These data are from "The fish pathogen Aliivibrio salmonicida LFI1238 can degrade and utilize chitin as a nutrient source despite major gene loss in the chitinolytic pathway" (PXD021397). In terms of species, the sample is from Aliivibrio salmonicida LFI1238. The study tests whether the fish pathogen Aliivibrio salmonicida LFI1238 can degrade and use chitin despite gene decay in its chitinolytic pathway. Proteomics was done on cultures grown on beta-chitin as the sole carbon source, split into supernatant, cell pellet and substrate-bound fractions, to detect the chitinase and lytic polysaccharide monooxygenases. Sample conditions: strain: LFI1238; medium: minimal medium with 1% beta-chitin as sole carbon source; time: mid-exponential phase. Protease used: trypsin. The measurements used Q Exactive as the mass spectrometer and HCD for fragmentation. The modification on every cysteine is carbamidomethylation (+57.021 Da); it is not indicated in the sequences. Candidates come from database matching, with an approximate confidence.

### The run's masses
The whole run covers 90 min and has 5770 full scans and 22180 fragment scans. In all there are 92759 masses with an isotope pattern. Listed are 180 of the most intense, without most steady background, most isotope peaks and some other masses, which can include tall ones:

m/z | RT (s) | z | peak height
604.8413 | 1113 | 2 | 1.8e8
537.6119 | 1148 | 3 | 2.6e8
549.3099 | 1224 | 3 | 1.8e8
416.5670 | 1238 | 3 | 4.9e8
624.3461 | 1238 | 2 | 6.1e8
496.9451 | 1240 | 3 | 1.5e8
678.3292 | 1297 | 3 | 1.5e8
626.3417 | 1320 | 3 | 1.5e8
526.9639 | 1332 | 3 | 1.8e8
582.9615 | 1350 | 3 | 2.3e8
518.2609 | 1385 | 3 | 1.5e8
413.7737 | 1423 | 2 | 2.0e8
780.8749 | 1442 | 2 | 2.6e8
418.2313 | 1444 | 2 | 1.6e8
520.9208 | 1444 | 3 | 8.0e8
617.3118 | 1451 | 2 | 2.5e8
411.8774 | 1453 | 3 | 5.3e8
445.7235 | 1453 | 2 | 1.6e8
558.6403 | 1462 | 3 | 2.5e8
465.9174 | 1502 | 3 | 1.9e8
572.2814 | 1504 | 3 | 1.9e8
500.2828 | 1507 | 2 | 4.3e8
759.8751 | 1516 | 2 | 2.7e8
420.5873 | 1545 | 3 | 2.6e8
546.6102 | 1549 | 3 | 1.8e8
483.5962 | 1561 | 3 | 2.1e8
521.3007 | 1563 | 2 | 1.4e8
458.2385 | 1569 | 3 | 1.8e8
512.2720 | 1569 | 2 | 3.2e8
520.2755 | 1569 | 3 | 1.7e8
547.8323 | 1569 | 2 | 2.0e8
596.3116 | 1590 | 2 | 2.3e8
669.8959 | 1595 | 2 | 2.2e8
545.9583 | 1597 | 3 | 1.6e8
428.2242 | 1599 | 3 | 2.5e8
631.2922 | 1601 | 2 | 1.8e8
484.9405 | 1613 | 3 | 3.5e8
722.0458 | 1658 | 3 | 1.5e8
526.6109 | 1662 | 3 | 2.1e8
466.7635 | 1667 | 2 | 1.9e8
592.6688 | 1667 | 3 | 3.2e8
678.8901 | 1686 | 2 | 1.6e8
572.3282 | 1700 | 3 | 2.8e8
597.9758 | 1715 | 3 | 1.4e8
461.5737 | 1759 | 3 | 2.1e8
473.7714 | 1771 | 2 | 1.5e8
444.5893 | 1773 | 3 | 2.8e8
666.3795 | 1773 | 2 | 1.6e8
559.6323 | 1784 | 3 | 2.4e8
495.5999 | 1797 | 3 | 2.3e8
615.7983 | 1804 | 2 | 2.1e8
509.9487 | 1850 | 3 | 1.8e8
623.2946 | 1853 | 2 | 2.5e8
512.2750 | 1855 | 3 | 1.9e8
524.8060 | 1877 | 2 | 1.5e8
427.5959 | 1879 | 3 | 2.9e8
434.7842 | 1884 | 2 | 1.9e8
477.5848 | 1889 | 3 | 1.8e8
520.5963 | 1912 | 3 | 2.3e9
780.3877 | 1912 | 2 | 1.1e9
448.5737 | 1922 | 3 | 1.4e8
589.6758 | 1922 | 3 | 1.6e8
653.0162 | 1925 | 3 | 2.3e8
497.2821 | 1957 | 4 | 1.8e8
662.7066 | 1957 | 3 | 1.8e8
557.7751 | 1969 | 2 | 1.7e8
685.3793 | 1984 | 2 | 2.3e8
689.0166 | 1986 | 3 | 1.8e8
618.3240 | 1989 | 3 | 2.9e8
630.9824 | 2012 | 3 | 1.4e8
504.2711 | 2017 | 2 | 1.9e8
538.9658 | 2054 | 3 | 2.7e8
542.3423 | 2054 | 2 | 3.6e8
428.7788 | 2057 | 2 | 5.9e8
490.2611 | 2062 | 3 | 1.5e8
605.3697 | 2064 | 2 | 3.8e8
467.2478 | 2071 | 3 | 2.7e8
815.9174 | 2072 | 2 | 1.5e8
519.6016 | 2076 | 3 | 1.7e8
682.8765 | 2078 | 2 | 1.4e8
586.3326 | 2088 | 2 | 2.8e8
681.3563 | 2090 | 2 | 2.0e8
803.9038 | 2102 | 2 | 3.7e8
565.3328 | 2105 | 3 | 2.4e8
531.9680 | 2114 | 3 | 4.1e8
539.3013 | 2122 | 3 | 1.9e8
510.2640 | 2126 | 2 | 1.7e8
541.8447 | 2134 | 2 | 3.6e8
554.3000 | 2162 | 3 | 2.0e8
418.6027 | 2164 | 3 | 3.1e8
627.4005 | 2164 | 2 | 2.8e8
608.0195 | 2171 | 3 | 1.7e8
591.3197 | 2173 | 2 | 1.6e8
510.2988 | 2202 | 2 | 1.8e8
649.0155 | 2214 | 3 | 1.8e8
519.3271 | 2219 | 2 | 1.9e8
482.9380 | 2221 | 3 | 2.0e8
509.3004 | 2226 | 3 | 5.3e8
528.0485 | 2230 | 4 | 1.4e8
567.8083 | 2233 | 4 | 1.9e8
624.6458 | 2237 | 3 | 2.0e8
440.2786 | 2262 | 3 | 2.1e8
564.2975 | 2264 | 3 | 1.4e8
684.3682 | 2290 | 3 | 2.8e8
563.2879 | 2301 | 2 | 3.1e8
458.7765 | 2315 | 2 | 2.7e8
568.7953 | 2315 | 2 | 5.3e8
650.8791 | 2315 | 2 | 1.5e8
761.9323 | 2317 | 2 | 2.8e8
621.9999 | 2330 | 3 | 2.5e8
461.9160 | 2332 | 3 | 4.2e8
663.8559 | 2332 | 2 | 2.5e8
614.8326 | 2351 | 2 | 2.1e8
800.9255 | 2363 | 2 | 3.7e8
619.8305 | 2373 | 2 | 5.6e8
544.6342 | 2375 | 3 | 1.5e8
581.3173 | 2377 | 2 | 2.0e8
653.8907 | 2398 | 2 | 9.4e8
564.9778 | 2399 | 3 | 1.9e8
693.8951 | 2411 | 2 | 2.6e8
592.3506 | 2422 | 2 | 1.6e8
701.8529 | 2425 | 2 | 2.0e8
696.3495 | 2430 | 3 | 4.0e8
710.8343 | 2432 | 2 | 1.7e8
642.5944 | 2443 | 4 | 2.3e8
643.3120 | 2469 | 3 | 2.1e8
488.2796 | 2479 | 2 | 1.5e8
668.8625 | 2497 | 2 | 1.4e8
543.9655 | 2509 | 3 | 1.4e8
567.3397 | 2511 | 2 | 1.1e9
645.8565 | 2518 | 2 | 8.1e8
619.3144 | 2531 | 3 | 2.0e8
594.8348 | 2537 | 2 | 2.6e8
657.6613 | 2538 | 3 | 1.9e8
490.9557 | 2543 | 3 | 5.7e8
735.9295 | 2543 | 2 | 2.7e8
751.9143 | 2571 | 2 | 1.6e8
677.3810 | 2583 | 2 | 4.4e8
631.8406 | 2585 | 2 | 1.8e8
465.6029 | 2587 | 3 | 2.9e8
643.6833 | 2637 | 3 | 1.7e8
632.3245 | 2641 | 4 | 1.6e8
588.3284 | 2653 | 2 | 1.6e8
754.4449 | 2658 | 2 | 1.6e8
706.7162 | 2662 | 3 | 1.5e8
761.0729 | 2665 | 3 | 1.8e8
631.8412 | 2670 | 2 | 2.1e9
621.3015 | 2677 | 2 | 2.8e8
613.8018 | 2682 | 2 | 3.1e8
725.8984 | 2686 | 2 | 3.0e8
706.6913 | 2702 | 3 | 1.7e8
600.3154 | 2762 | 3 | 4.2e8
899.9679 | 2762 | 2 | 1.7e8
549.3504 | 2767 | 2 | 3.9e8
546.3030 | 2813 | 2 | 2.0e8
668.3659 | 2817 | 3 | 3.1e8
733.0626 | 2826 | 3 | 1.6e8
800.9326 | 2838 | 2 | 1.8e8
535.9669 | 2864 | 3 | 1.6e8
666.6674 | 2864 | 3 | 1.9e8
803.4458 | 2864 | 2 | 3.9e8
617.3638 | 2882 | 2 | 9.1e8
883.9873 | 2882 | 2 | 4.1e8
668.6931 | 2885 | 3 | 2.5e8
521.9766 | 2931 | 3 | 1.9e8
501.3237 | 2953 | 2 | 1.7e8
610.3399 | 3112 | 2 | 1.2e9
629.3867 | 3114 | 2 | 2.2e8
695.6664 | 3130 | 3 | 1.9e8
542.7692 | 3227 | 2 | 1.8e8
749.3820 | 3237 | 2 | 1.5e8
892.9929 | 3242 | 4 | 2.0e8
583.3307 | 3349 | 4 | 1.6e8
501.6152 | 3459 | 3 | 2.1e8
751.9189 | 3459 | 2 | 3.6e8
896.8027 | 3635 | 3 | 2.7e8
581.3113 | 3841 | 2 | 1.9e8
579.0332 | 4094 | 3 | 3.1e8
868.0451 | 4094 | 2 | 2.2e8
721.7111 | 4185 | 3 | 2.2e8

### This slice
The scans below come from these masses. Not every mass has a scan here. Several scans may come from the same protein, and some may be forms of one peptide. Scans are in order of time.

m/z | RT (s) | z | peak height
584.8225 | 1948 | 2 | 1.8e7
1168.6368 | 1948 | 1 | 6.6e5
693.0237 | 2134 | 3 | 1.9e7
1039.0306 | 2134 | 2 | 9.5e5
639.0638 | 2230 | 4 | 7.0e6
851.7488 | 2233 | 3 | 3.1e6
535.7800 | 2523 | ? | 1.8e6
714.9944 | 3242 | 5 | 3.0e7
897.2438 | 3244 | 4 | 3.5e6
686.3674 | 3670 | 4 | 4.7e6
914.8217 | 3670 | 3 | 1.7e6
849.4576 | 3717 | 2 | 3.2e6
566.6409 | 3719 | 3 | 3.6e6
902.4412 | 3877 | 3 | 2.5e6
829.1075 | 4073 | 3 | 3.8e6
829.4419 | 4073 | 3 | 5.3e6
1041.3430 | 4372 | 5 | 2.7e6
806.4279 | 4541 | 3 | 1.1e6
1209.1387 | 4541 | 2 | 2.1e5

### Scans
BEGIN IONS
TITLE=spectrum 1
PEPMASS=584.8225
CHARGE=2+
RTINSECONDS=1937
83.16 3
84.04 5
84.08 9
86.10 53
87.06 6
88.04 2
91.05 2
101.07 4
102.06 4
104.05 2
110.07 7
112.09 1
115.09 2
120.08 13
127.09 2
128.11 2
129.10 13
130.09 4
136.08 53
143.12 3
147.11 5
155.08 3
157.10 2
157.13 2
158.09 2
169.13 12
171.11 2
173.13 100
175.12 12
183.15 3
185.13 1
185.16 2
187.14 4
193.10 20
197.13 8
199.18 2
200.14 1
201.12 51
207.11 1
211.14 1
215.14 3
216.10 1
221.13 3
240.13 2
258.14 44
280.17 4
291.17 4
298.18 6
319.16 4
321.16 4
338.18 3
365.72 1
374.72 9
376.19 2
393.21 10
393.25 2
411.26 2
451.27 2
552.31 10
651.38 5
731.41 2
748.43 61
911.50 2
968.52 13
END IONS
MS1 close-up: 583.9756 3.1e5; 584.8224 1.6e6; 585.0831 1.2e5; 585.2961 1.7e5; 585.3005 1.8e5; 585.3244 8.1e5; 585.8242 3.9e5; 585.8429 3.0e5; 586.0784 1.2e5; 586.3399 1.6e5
Peptide call: SLGYPVTIYR
ID confidence: 99%
Alternatives: none
Source protein: anthranilate synthase (trpG, B6EJA6)
Peak assignments: imm(L/I) 86.10; imm(R-17) 112.09; imm(Y) 136.08; int LG-28 143.12; y1-17 158.09; int PV-28 169.13; int LG 171.11; a2 173.13; y1 175.12; int TI-28 187.14; int PV 197.13; b2 201.12; int TI 215.14; b3-18 240.13; b3 258.14; int PVT-18 280.17; int PVT 298.18; y2-17 321.16; y2 338.18; y6-18(2+) 365.72; y6(2+) 374.72; int PVTI 411.26; y3 451.27; y4 552.31; y5 651.38; y6-17 731.41; y6 748.43; y7 911.50; y8 968.52

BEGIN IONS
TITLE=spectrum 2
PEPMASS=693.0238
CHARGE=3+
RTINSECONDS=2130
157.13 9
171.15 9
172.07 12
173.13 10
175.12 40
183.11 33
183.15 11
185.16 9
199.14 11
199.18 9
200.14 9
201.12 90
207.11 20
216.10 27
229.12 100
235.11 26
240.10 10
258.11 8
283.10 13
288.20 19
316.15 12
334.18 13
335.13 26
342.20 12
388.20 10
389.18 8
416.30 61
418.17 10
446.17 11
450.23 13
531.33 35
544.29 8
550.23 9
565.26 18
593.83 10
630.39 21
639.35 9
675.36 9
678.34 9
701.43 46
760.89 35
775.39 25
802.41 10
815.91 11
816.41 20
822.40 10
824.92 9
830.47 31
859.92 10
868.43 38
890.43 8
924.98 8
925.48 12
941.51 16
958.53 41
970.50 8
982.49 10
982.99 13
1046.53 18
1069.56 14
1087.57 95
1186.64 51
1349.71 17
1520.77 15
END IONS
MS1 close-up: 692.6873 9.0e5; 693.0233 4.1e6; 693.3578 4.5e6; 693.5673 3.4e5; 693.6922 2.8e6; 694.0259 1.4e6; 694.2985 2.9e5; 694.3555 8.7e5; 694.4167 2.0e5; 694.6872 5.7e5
Peptide call: IDISQGNYVEQEAVDKLR
ID confidence: 99%
Alternatives: none
Source protein: Outer membrane protein assembly factor BamE (bamE, B6EKA6)
Peak assignments: int GN 172.07; y1 175.12; y3-17(2+) 200.14; a2 201.12; int SQ 216.10; b2 229.12; int EQ-18 240.10; int EQ 258.11; y2 288.20; int DIS 316.15; int GNY 335.13; b3 342.20; y3 416.30; y4 531.33; y9(2+) 544.29; y10(2+) 593.83; y5 630.39; y11(2+) 675.36; y6 701.43; y13(2+) 760.89; y14-18(2+) 815.91; y14-17(2+) 816.41; y14(2+) 824.92; y7 830.47; y15-17(2+) 859.92; y15(2+) 868.43; y16(2+) 924.98; y16(2+) 13C 925.48; y8-17 941.51; y8 958.53; y17(2+) 982.49; y17(2+) 13C 982.99; y9-18 1069.56; y9 1087.57; y10 1186.64; y11 1349.71; y13 1520.77

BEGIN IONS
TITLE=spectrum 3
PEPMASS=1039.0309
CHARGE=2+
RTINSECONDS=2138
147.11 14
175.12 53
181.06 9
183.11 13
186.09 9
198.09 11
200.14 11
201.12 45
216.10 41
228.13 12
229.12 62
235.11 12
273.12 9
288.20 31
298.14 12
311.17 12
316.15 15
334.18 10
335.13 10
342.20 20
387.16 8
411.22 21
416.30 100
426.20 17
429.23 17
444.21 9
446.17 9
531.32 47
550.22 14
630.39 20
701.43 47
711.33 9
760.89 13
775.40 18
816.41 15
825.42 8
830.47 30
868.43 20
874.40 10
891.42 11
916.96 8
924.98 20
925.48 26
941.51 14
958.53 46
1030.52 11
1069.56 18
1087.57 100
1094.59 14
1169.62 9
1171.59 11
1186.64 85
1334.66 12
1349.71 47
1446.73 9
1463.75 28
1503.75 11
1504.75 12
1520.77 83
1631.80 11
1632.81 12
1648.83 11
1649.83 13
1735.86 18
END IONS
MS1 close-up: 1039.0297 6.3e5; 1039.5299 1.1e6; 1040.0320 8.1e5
Same neutral mass as scan 2, at another charge and at about the same time. Shared peaks include that scan's y8, y9, y10, y11, y13, y13(2+), y15(2+) and y16(2+).
Peptide call: IDISQGNYVEQEAVDKLR
ID confidence: 99%
Alternatives: none
Source protein: Outer membrane protein assembly factor BamE (bamE, B6EKA6)
Peak assignments: y1 175.12; int QG 186.09; int SQ-18 198.09; a2 201.12; int SQ 216.10; b2 229.12; int SQG 273.12; y2 288.20; int DIS-18 298.14; int DIS 316.15; int GNY 335.13; b3 342.20; int SQGN 387.16; b4-18 411.22; y3 416.30; b4 429.23; int DISQ 444.21; y4 531.32; y5 630.39; y6 701.43; b7-17 711.33; y13(2+) 760.89; y14-17(2+) 816.41; y7 830.47; y15(2+) 868.43; b8-17 874.40; b8 891.42; y16(2+) 924.98; y16(2+) 13C 925.48; y8-17 941.51; y8 958.53; precursor-17(2+) 1030.52; y9-18 1069.56; y9 1087.57; y10-17 1169.62; y10 1186.64; y11 1349.71; y12-17 1446.73; y12 1463.75; y13-17 1503.75; y13-17 13C 1504.75; y13 1520.77; y14-17 1631.80; y14-17 13C 1632.81; y14 1648.83; y14 13C 1649.83; y15 1735.86

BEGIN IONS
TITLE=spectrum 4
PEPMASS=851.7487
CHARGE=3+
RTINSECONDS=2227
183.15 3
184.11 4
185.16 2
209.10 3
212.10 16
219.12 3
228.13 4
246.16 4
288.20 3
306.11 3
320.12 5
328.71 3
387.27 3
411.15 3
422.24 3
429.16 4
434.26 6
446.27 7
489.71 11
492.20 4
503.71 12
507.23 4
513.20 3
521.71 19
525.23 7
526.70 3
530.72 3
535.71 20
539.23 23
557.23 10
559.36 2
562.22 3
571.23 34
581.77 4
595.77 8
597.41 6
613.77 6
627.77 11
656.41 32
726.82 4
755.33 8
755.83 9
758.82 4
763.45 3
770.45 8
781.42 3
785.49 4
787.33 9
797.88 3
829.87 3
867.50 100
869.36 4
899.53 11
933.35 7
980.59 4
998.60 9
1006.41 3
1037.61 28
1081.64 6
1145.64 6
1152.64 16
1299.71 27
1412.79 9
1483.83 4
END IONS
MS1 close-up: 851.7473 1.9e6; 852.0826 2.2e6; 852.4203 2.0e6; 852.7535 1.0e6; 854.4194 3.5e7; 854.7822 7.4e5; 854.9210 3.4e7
Peptide call: SAM(ox)M(ox)THNQHAIFDGLPNPLSIAR
ID confidence: 99%
Alternatives: none
Source protein: anthranilate synthase (trpG, B6EJA6)
Peak assignments: int PN-28 184.11; int HA 209.10; int PN 212.10; y2 246.16; b3 306.11; int FDG 320.12; y6(2+) 328.71; int LPNP 422.24; y8(2+) 434.26; y4 446.27; b9-18(2+) 526.70; b9(2+) 535.71; y5 559.36; b10-18(2+) 562.22; b10(2+) 571.23; b11(2+) 627.77; y6 656.41; b13(2+) 758.82; y7 770.45; b14(2+) 787.33; y8 867.50; b8-64 869.36; b8 933.35; y9 980.59; b9-64 1006.41; y10 1037.61; y11 1152.64; y12 1299.71; y13 1412.79; y14 1483.83

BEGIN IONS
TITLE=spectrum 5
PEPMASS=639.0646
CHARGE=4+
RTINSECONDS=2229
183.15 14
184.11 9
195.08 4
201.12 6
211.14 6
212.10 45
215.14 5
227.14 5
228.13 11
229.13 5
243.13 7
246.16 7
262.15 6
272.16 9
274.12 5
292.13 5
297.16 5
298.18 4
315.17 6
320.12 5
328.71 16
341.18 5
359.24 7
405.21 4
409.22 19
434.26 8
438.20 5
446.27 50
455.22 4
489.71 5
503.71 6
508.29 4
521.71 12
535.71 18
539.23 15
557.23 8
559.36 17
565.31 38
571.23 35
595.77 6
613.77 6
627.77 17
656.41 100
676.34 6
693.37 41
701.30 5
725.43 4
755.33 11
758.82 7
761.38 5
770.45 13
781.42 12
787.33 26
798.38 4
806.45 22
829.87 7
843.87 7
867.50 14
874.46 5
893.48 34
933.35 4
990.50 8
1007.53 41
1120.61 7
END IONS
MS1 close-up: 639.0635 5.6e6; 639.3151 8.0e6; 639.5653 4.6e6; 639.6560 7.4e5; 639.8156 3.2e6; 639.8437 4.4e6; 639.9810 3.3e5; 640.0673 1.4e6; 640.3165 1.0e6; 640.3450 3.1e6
Same neutral mass as scan 4, in a different charge state and at about the same time. Shared peaks include that scan's y2, y4, y5, y6, y6(2+), y7, y8 and y8(2+).
Peptide call: SAM(ox)M(ox)THNQHAIFDGLPNPLSIAR
ID confidence: 99%
Alternatives: none
Source protein: anthranilate synthase (trpG, B6EJA6)
Peak assignments: int LP-28 183.15; int PN-28 184.11; int LS 201.12; int LP 211.14; int PN 212.10; y2-17 229.13; y2 246.16; int SIA 272.16; int PLS 298.18; int FDG 320.12; y6(2+) 328.71; y3 359.24; y8(2+) 434.26; y4 446.27; b9(2+) 535.71; y5 559.36; b10(2+) 571.23; b11(2+) 627.77; y6 656.41; b12(2+) 701.30; b13(2+) 758.82; y7 770.45; b14(2+) 787.33; b15(2+) 843.87; y8 867.50; b8 933.35

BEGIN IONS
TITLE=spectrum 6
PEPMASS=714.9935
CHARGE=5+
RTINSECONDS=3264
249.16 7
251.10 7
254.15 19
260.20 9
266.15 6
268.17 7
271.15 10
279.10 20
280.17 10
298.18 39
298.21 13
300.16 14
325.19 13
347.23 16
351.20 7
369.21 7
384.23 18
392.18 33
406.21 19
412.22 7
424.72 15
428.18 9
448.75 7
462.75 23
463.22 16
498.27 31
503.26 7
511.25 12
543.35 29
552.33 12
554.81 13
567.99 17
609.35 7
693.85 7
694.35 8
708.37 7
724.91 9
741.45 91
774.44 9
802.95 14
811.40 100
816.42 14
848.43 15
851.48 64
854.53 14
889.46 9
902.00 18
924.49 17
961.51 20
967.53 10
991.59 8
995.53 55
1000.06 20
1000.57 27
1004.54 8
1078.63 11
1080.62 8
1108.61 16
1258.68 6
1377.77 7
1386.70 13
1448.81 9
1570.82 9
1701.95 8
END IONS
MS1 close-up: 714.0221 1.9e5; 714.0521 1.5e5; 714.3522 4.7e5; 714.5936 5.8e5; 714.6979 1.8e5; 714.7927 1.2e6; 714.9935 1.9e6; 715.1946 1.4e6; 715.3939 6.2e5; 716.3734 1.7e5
Peptide call: no confident match
Part of the spectrum fits: NRLPAGSDLALYDIAPVTPGVAADLSHIPTPVSIK [z=5] - y2 260.20; b2 271.15; y3 347.23; b3 384.23; y5 543.35; b5 552.33; b6 609.35; y7 741.45; b8 811.40; y8 854.53; b9 924.49; y9 991.59; b10 995.53; y10 1078.63; b11 1108.61; y13 1377.77; b13 1386.70; y14 1448.81; b15 1570.82; y17 1701.95

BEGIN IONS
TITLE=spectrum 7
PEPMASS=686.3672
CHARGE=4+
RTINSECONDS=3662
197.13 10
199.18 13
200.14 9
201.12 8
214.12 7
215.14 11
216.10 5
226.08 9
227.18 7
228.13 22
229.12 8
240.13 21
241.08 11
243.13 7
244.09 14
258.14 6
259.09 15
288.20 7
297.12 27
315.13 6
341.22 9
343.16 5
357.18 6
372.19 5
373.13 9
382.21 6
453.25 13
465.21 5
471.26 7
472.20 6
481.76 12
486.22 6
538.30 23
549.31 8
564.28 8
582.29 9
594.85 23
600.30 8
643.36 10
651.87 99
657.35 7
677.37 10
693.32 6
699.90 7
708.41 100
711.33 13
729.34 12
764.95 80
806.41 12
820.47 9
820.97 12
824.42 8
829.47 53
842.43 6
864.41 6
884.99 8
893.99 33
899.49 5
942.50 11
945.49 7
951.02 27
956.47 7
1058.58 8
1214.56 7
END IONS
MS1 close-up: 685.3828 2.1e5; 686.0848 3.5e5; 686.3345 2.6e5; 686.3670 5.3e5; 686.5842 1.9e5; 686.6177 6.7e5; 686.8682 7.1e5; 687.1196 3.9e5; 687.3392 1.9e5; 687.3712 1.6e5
Peptide call: EKNVEELNEELLNLLREQFNLR
ID confidence: 99%
Alternatives: none
Source protein: Large ribosomal subunit protein uL29 (rpmC, B6EPT3)
Peak assignments: int LL-28 199.18; int LN-28 200.14; int VE-28 201.12; int NV 214.12; int EL-28 215.14; int NE-28 216.10; int NE-18 226.08; int LL 227.18; int LN 228.13; int VE 229.12; b2-18 240.13; int EE-18 241.08; int EL 243.13; int NE 244.09; b2 258.14; int EE 259.09; y2 288.20; int LLN 341.22; int NVE 343.16; int ELN 357.18; b3 372.19; int NEE 373.13; b4-18 453.25; b4 471.26; int NVEE 472.20; y7(2+) 481.76; int EELN 486.22; y8(2+) 538.30; y4 549.31; b5-18 582.29; y9(2+) 594.85; b5 600.30; y10-17(2+) 643.36; y10(2+) 651.87; y5 677.37; y11-17(2+) 699.90; y11(2+) 708.41; b6-18 711.33; b6 729.34; y12(2+) 764.95; y6 806.41; y13-18(2+) 820.47; y13-17(2+) 820.97; b7-18 824.42; y13(2+) 829.47; b7 842.43; y14-18(2+) 884.99; y14(2+) 893.99; y15-17(2+) 942.50; y7-17 945.49; y15(2+) 951.02; b8 956.47; y8-17 1058.58; b10 1214.56

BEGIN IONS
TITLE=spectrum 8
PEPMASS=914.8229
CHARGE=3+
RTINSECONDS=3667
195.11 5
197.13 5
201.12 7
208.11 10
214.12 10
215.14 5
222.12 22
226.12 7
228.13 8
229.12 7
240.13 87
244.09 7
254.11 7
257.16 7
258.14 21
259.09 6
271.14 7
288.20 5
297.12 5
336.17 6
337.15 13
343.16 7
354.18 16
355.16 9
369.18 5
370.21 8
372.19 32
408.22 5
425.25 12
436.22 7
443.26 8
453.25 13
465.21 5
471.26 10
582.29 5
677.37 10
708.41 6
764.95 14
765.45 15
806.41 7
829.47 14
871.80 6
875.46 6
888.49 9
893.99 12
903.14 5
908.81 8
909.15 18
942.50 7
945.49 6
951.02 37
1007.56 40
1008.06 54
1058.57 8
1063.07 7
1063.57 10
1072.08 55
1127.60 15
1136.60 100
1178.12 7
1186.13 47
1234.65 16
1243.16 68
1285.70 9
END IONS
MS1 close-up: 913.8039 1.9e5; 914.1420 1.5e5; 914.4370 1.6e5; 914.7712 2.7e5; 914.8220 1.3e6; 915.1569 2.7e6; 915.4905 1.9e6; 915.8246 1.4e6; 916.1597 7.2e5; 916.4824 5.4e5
Same neutral mass as scan 7, in a different charge state and at about the same time. The peaks in common include scan 7's y2, y5, y6, y11(2+), y12(2+), y13(2+), y14(2+) and y15(2+).
Peptide call: EKNVEELNEELLNLLREQFNLR
ID confidence: 99%
Alternatives: none
Source protein: Large ribosomal subunit protein uL29 (rpmC, B6EPT3)
Peak assignments: int VE-28 201.12; int NV 214.12; int LN 228.13; int VE 229.12; b2-18 240.13; int NE 244.09; b2 258.14; int EE 259.09; y2 288.20; int NVE 343.16; b3-18 354.18; b3-17 355.16; b3 372.19; a4 443.26; b4-18 453.25; b4 471.26; b5-18 582.29; y5 677.37; y11(2+) 708.41; y12(2+) 764.95; y12(2+) 13C 765.45; y6 806.41; y13(2+) 829.47; y21(3+) 871.80; y14(2+) 893.99; precursor-18(3+) 908.81; precursor-17(3+) 909.15; y15-17(2+) 942.50; y7-17 945.49; y15(2+) 951.02; y16(2+) 1007.56; y16(2+) 13C 1008.06; y8-17 1058.57; y17-18(2+) 1063.07; y17-17(2+) 1063.57; y17(2+) 1072.08; y18-18(2+) 1127.60; y18(2+) 1136.60; y19(2+) 1186.13; y20-17(2+) 1234.65; y20(2+) 1243.16; y10-17 1285.70

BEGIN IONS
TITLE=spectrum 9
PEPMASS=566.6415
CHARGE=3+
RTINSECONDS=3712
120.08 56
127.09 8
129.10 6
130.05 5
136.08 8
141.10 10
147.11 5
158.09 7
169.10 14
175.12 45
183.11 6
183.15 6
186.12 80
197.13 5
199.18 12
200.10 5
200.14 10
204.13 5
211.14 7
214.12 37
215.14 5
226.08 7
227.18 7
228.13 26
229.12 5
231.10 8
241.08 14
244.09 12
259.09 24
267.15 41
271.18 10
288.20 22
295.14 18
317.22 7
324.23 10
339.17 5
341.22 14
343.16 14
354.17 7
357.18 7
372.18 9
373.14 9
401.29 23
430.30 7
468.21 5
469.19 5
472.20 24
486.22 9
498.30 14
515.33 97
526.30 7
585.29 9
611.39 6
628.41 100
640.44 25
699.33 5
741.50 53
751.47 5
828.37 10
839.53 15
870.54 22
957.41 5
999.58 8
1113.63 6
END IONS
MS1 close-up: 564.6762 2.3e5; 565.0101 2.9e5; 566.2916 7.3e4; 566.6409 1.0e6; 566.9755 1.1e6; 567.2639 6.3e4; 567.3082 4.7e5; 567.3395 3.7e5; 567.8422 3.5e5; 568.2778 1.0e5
Peptide call: NVEELNEELLNLLR
ID confidence: 99%
Alternatives: none
Source protein: Large ribosomal subunit protein uL29 (rpmC, B6EPT3)
Peak assignments: y1-17 158.09; y1 175.12; a2 186.12; int LL-28 199.18; int LN-28 200.14; b2 214.12; int NE-18 226.08; int LL 227.18; int LN 228.13; int VE 229.12; int EE-28 231.10; int EE-18 241.08; int NE 244.09; int EE 259.09; y2-17 271.18; y2 288.20; int ELN-18 339.17; int LLN 341.22; b3 343.16; int EEL-18 354.17; int ELN 357.18; int EEL 372.18; int NEE 373.14; y3 401.29; b4 472.20; int EELN 486.22; y4-17 498.30; y4 515.33; b5 585.29; y5-17 611.39; y5 628.41; b6 699.33; y6 741.50; b7 828.37; y7 870.54; b8 957.41; y8 999.58; y9 1113.63
Probably co-isolated: FFAQPILLGK [z=2] - y1 147.11; y2 204.13; b2 295.14; y3 317.22; y4 430.30; y6 640.44; y8 839.53

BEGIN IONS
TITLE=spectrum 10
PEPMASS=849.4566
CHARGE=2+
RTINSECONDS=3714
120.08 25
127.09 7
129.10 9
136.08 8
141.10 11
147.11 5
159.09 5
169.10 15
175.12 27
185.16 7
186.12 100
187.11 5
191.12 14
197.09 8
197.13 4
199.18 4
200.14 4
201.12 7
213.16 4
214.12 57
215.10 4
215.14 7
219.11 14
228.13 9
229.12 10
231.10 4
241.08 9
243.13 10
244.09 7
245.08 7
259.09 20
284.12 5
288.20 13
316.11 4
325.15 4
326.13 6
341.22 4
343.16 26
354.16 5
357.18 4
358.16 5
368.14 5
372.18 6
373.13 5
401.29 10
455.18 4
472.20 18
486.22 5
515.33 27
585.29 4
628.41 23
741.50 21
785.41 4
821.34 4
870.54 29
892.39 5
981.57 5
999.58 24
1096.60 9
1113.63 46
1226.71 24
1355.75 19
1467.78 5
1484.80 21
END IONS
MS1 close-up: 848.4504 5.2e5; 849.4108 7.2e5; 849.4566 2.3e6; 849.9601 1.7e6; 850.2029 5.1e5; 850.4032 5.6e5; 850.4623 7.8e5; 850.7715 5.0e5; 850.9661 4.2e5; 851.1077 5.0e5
Same neutral mass as scan 9, at another charge and at about the same time. Shared peaks include scan 9's y2, y3, y4, y5, y6, y7, y8 and y9.
Peptide call: NVEELNEELLNLLR
ID confidence: 99%
Alternatives: none
Source protein: Large ribosomal subunit protein uL29 (rpmC, B6EPT3)
Peak assignments: y1 175.12; a2 186.12; b2-17 197.09; int LN-28 200.14; int VE-28 201.12; b2 214.12; int EL-28 215.14; int LN 228.13; int VE 229.12; int EE-28 231.10; int EE-18 241.08; int EL 243.13; int NE 244.09; int EE 259.09; y2 288.20; b3-18 325.15; b3-17 326.13; int LLN 341.22; b3 343.16; int EEL-18 354.16; int ELN 357.18; int VEE 358.16; int EEL 372.18; int NEE 373.13; y3 401.29; b4-17 455.18; b4 472.20; int EELN 486.22; y4 515.33; b5 585.29; y5 628.41; y6 741.50; y7 870.54; y8-18 981.57; y8 999.58; y9-17 1096.60; y9 1113.63; y10 1226.71; y11 1355.75; y12-17 1467.78; y12 1484.80

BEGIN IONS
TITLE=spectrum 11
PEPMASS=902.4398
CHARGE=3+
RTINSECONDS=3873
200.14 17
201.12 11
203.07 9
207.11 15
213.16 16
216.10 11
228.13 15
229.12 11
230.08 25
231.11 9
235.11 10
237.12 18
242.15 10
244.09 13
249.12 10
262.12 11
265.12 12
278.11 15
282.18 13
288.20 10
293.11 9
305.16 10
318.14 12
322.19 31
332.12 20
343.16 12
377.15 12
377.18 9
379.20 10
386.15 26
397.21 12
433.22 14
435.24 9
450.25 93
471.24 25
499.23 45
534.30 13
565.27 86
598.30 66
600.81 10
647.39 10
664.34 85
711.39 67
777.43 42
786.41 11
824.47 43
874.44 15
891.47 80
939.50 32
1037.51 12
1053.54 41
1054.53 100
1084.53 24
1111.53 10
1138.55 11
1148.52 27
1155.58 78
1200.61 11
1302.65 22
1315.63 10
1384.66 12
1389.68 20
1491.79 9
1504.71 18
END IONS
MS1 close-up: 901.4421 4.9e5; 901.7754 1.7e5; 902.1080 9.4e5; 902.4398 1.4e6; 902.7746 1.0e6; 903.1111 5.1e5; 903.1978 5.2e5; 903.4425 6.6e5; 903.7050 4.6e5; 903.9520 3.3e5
Peptide call: M(ox)THIVLLDNFDSFTYNLVDQFR picked at isotope +1
ID confidence: 98%
Alternatives: none
Source protein: anthranilate synthase (trpG, B6EJA6)
Peak assignments: int NL-28 200.14; int LD-28 201.12; int DS 203.07; int SF-28 207.11; int IV 213.16; int DQ-28 216.10; int NL 228.13; int LD 229.12; int DN 230.08; int FT-18 231.11; int SF 235.11; int TY-28 237.12; int DQ 244.09; int FT 249.12; int NF 262.12; int TY 265.12; int YN 278.11; y2-17 305.16; y2 322.19; int LDN 343.16; int DNF 377.15; b3 386.15; y3-17 433.22; b4-64 435.24; y3 450.25; a4 471.24; b4 499.23; b5-64 534.30; y4 565.27; b5 598.30; b10(2+) 600.81; b6-64 647.39; y5 664.34; b6 711.39; y6 777.43; b7 824.47; y7-17 874.44; y7 891.47; b8 939.50; y8-17 1037.51; b9 1053.54; y8 1054.53; y9-17 1138.55; y9 1155.58; b10 1200.61; y10 1302.65; b11 1315.63; b12-18 1384.66; y11 1389.68; y12 1504.71

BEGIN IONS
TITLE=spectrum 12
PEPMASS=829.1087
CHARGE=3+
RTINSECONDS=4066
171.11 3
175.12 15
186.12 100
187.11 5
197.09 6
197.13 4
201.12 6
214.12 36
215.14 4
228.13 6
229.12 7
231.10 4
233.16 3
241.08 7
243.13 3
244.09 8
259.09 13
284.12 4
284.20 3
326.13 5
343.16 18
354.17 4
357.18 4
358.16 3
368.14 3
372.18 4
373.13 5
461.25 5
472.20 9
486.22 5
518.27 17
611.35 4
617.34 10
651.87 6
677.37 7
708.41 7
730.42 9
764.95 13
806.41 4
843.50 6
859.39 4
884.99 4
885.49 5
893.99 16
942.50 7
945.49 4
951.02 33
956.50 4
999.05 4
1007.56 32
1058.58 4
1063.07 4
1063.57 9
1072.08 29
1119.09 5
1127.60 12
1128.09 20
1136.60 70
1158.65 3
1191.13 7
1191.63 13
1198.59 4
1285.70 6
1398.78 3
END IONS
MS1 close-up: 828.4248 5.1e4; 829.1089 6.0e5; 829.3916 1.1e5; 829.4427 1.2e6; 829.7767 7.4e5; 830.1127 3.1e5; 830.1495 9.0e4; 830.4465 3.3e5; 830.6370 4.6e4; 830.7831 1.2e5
Compared with scan 7, the neutral mass is about 257.14 Da lighter. Shared peaks include that scan's y5, y6, y10(2+), y11(2+), y12(2+), y14(2+) and y15(2+). Shifted by that mass: scan 7's b4 to 214.12 (b2 here), b5 to 343.16 (b3 here), b6 to 472.20 (b4 here).
Peptide call: NVEELNEELLNLLREQFNLR
ID confidence: 99%
Alternatives: none
Source protein: Large ribosomal subunit protein uL29 (rpmC, B6EPT3)
Peak assignments: y1 175.12; a2 186.12; b2-17 197.09; int VE-28 201.12; b2 214.12; int EL-28 215.14; int LN 228.13; int VE 229.12; int EE-28 231.10; int EE-18 241.08; int EL 243.13; int NE 244.09; int EE 259.09; b3-17 326.13; b3 343.16; int EEL-18 354.17; int ELN 357.18; int VEE 358.16; int EEL 372.18; int NEE 373.13; b4 472.20; int EELN 486.22; y10(2+) 651.87; y5 677.37; y11(2+) 708.41; y12(2+) 764.95; y6 806.41; y14-18(2+) 884.99; y14-18(2+) 13C 885.49; y14(2+) 893.99; y15-17(2+) 942.50; y7-17 945.49; y15(2+) 951.02; y16-17(2+) 999.05; y16(2+) 1007.56; y8-17 1058.58; y17-18(2+) 1063.07; y17-17(2+) 1063.57; y17(2+) 1072.08; y18-18(2+) 1127.60; y18-17(2+) 1128.09; y18(2+) 1136.60; y10-17 1285.70; y11-17 1398.78

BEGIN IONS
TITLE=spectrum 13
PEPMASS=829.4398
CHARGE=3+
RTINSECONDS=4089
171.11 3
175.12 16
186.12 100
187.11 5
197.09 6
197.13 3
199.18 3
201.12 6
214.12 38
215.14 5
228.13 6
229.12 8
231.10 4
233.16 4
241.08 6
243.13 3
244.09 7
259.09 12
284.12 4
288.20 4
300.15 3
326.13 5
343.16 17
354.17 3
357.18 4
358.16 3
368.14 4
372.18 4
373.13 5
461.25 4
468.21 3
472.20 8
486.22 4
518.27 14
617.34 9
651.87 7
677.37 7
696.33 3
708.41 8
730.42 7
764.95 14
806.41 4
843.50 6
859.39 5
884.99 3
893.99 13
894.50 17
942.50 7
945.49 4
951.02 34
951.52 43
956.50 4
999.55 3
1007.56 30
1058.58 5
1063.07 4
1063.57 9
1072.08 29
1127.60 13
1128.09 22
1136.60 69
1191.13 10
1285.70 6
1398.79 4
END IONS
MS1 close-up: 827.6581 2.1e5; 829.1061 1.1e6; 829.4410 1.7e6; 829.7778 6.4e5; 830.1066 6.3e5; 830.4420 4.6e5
Peptide call: NVEELNEELLNLLREQFNLR picked at isotope +1
ID confidence: 99%
Alternatives: none
Source protein: Large ribosomal subunit protein uL29 (rpmC, B6EPT3)
Peak assignments: y1 175.12; a2 186.12; b2-17 197.09; int VE-28 201.12; b2 214.12; int EL-28 215.14; int LN 228.13; int VE 229.12; int EE-28 231.10; int EE-18 241.08; int EL 243.13; int NE 244.09; int EE 259.09; y2 288.20; b3-17 326.13; b3 343.16; int EEL-18 354.17; int ELN 357.18; int VEE 358.16; int EEL 372.18; int NEE 373.13; b4 472.20; int EELN 486.22; y10(2+) 651.87; y5 677.37; y11(2+) 708.41; y12(2+) 764.95; y6 806.41; y14-18(2+) 884.99; y14(2+) 893.99; y14(2+) 13C 894.50; y15-17(2+) 942.50; y7-17 945.49; y15(2+) 951.02; y15(2+) 13C 951.52; y16(2+) 1007.56; y8-17 1058.58; y17-18(2+) 1063.07; y17-17(2+) 1063.57; y17(2+) 1072.08; y18-18(2+) 1127.60; y18-17(2+) 1128.09; y18(2+) 1136.60; y10-17 1285.70; y11-17 1398.79

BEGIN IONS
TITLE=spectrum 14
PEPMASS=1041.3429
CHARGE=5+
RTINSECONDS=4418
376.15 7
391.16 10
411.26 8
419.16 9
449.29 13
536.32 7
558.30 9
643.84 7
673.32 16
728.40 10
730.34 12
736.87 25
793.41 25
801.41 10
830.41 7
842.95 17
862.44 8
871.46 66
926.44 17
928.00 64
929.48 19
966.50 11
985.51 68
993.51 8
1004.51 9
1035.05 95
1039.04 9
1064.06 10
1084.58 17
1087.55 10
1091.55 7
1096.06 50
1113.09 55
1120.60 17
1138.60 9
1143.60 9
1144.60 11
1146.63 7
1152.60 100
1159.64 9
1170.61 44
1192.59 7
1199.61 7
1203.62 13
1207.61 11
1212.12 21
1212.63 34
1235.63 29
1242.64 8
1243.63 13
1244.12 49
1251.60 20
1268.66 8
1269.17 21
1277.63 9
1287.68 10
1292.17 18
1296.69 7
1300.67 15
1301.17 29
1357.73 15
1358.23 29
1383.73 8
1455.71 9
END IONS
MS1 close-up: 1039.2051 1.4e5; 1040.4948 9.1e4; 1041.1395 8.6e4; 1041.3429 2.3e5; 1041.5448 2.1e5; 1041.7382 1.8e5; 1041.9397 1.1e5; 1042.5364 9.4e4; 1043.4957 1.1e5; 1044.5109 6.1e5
Peptide call: unassigned

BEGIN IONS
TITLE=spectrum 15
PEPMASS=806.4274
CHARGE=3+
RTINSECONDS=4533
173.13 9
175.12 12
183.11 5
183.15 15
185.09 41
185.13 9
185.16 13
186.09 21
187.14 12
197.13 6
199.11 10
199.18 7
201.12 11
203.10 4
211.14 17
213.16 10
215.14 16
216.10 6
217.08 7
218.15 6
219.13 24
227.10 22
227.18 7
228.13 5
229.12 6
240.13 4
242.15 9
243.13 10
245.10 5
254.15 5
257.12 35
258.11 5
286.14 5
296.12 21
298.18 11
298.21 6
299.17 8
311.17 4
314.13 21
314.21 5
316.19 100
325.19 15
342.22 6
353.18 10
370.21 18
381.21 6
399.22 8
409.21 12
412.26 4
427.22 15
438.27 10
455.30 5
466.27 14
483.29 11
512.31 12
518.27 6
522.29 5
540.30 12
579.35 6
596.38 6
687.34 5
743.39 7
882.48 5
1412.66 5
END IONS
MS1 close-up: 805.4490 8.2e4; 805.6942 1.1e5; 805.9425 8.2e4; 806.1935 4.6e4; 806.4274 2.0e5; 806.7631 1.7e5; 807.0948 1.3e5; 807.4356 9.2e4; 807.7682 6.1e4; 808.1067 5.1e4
Peptide call: ANALLLEATYNQLM(ox)PESLLPSI
ID confidence: 90%
Alternatives: none
Source protein: Histidine ammonia-lyase (hutH, B6ERX8)
Peak assignments: b2 186.09; y2-18 201.12; y2 219.13; b3 257.12; int PES-18 296.12; y3-18 298.18; int ALL 298.21; int NAL 299.17; int PES 314.13; int SLL 314.21; y3 316.19; a4 342.22; b4-17 353.18; b4 370.21; int NALL 412.26; int PESL 427.22; a5 455.30; b5-17 466.27; b5 483.29; int PESLL 540.30; b6-17 579.35; b6 596.38

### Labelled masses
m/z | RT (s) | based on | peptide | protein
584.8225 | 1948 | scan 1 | SLGYPVTIYR | trpG
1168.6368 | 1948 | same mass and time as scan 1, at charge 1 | SLGYPVTIYR | trpG
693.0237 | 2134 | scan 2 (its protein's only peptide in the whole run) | IDISQGNYVEQEAVDKLR | bamE (rests on one peptide)
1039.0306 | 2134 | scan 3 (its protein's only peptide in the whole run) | IDISQGNYVEQEAVDKLR | bamE (rests on one peptide)
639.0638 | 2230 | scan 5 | SAM(ox)M(ox)THNQHAIFDGLPNPLSIAR | trpG
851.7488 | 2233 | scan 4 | SAM(ox)M(ox)THNQHAIFDGLPNPLSIAR | trpG
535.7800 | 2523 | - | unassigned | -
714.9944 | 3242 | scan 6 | unassigned | -
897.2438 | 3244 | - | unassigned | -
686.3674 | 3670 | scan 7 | EKNVEELNEELLNLLREQFNLR | rpmC
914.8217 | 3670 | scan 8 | EKNVEELNEELLNLLREQFNLR | rpmC
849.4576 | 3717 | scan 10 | NVEELNEELLNLLR | rpmC
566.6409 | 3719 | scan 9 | NVEELNEELLNLLR | rpmC
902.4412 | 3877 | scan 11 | M(ox)THIVLLDNFDSFTYNLVDQFR picked at isotope +1 | trpG
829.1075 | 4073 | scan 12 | NVEELNEELLNLLREQFNLR | rpmC
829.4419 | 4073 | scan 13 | NVEELNEELLNLLREQFNLR picked at isotope +1 | rpmC
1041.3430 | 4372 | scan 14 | unassigned | -
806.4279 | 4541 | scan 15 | ANALLLEATYNQLM(ox)PESLLPSI | hutH
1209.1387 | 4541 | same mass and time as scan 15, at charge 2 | ANALLLEATYNQLM(ox)PESLLPSI | hutH

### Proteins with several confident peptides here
- Scans 1, 4, 5 and 11: 3 peptides of anthranilate synthase (trpG, B6EJA6). These scans cover residues 1-32 and 109-131 of its 202 residues.
- Scans 7, 8, 9, 10, 12 and 13: 3 peptides of Large ribosomal subunit protein uL29 (rpmC, B6EPT3). These scans cover residues 8-29 of its 63 residues.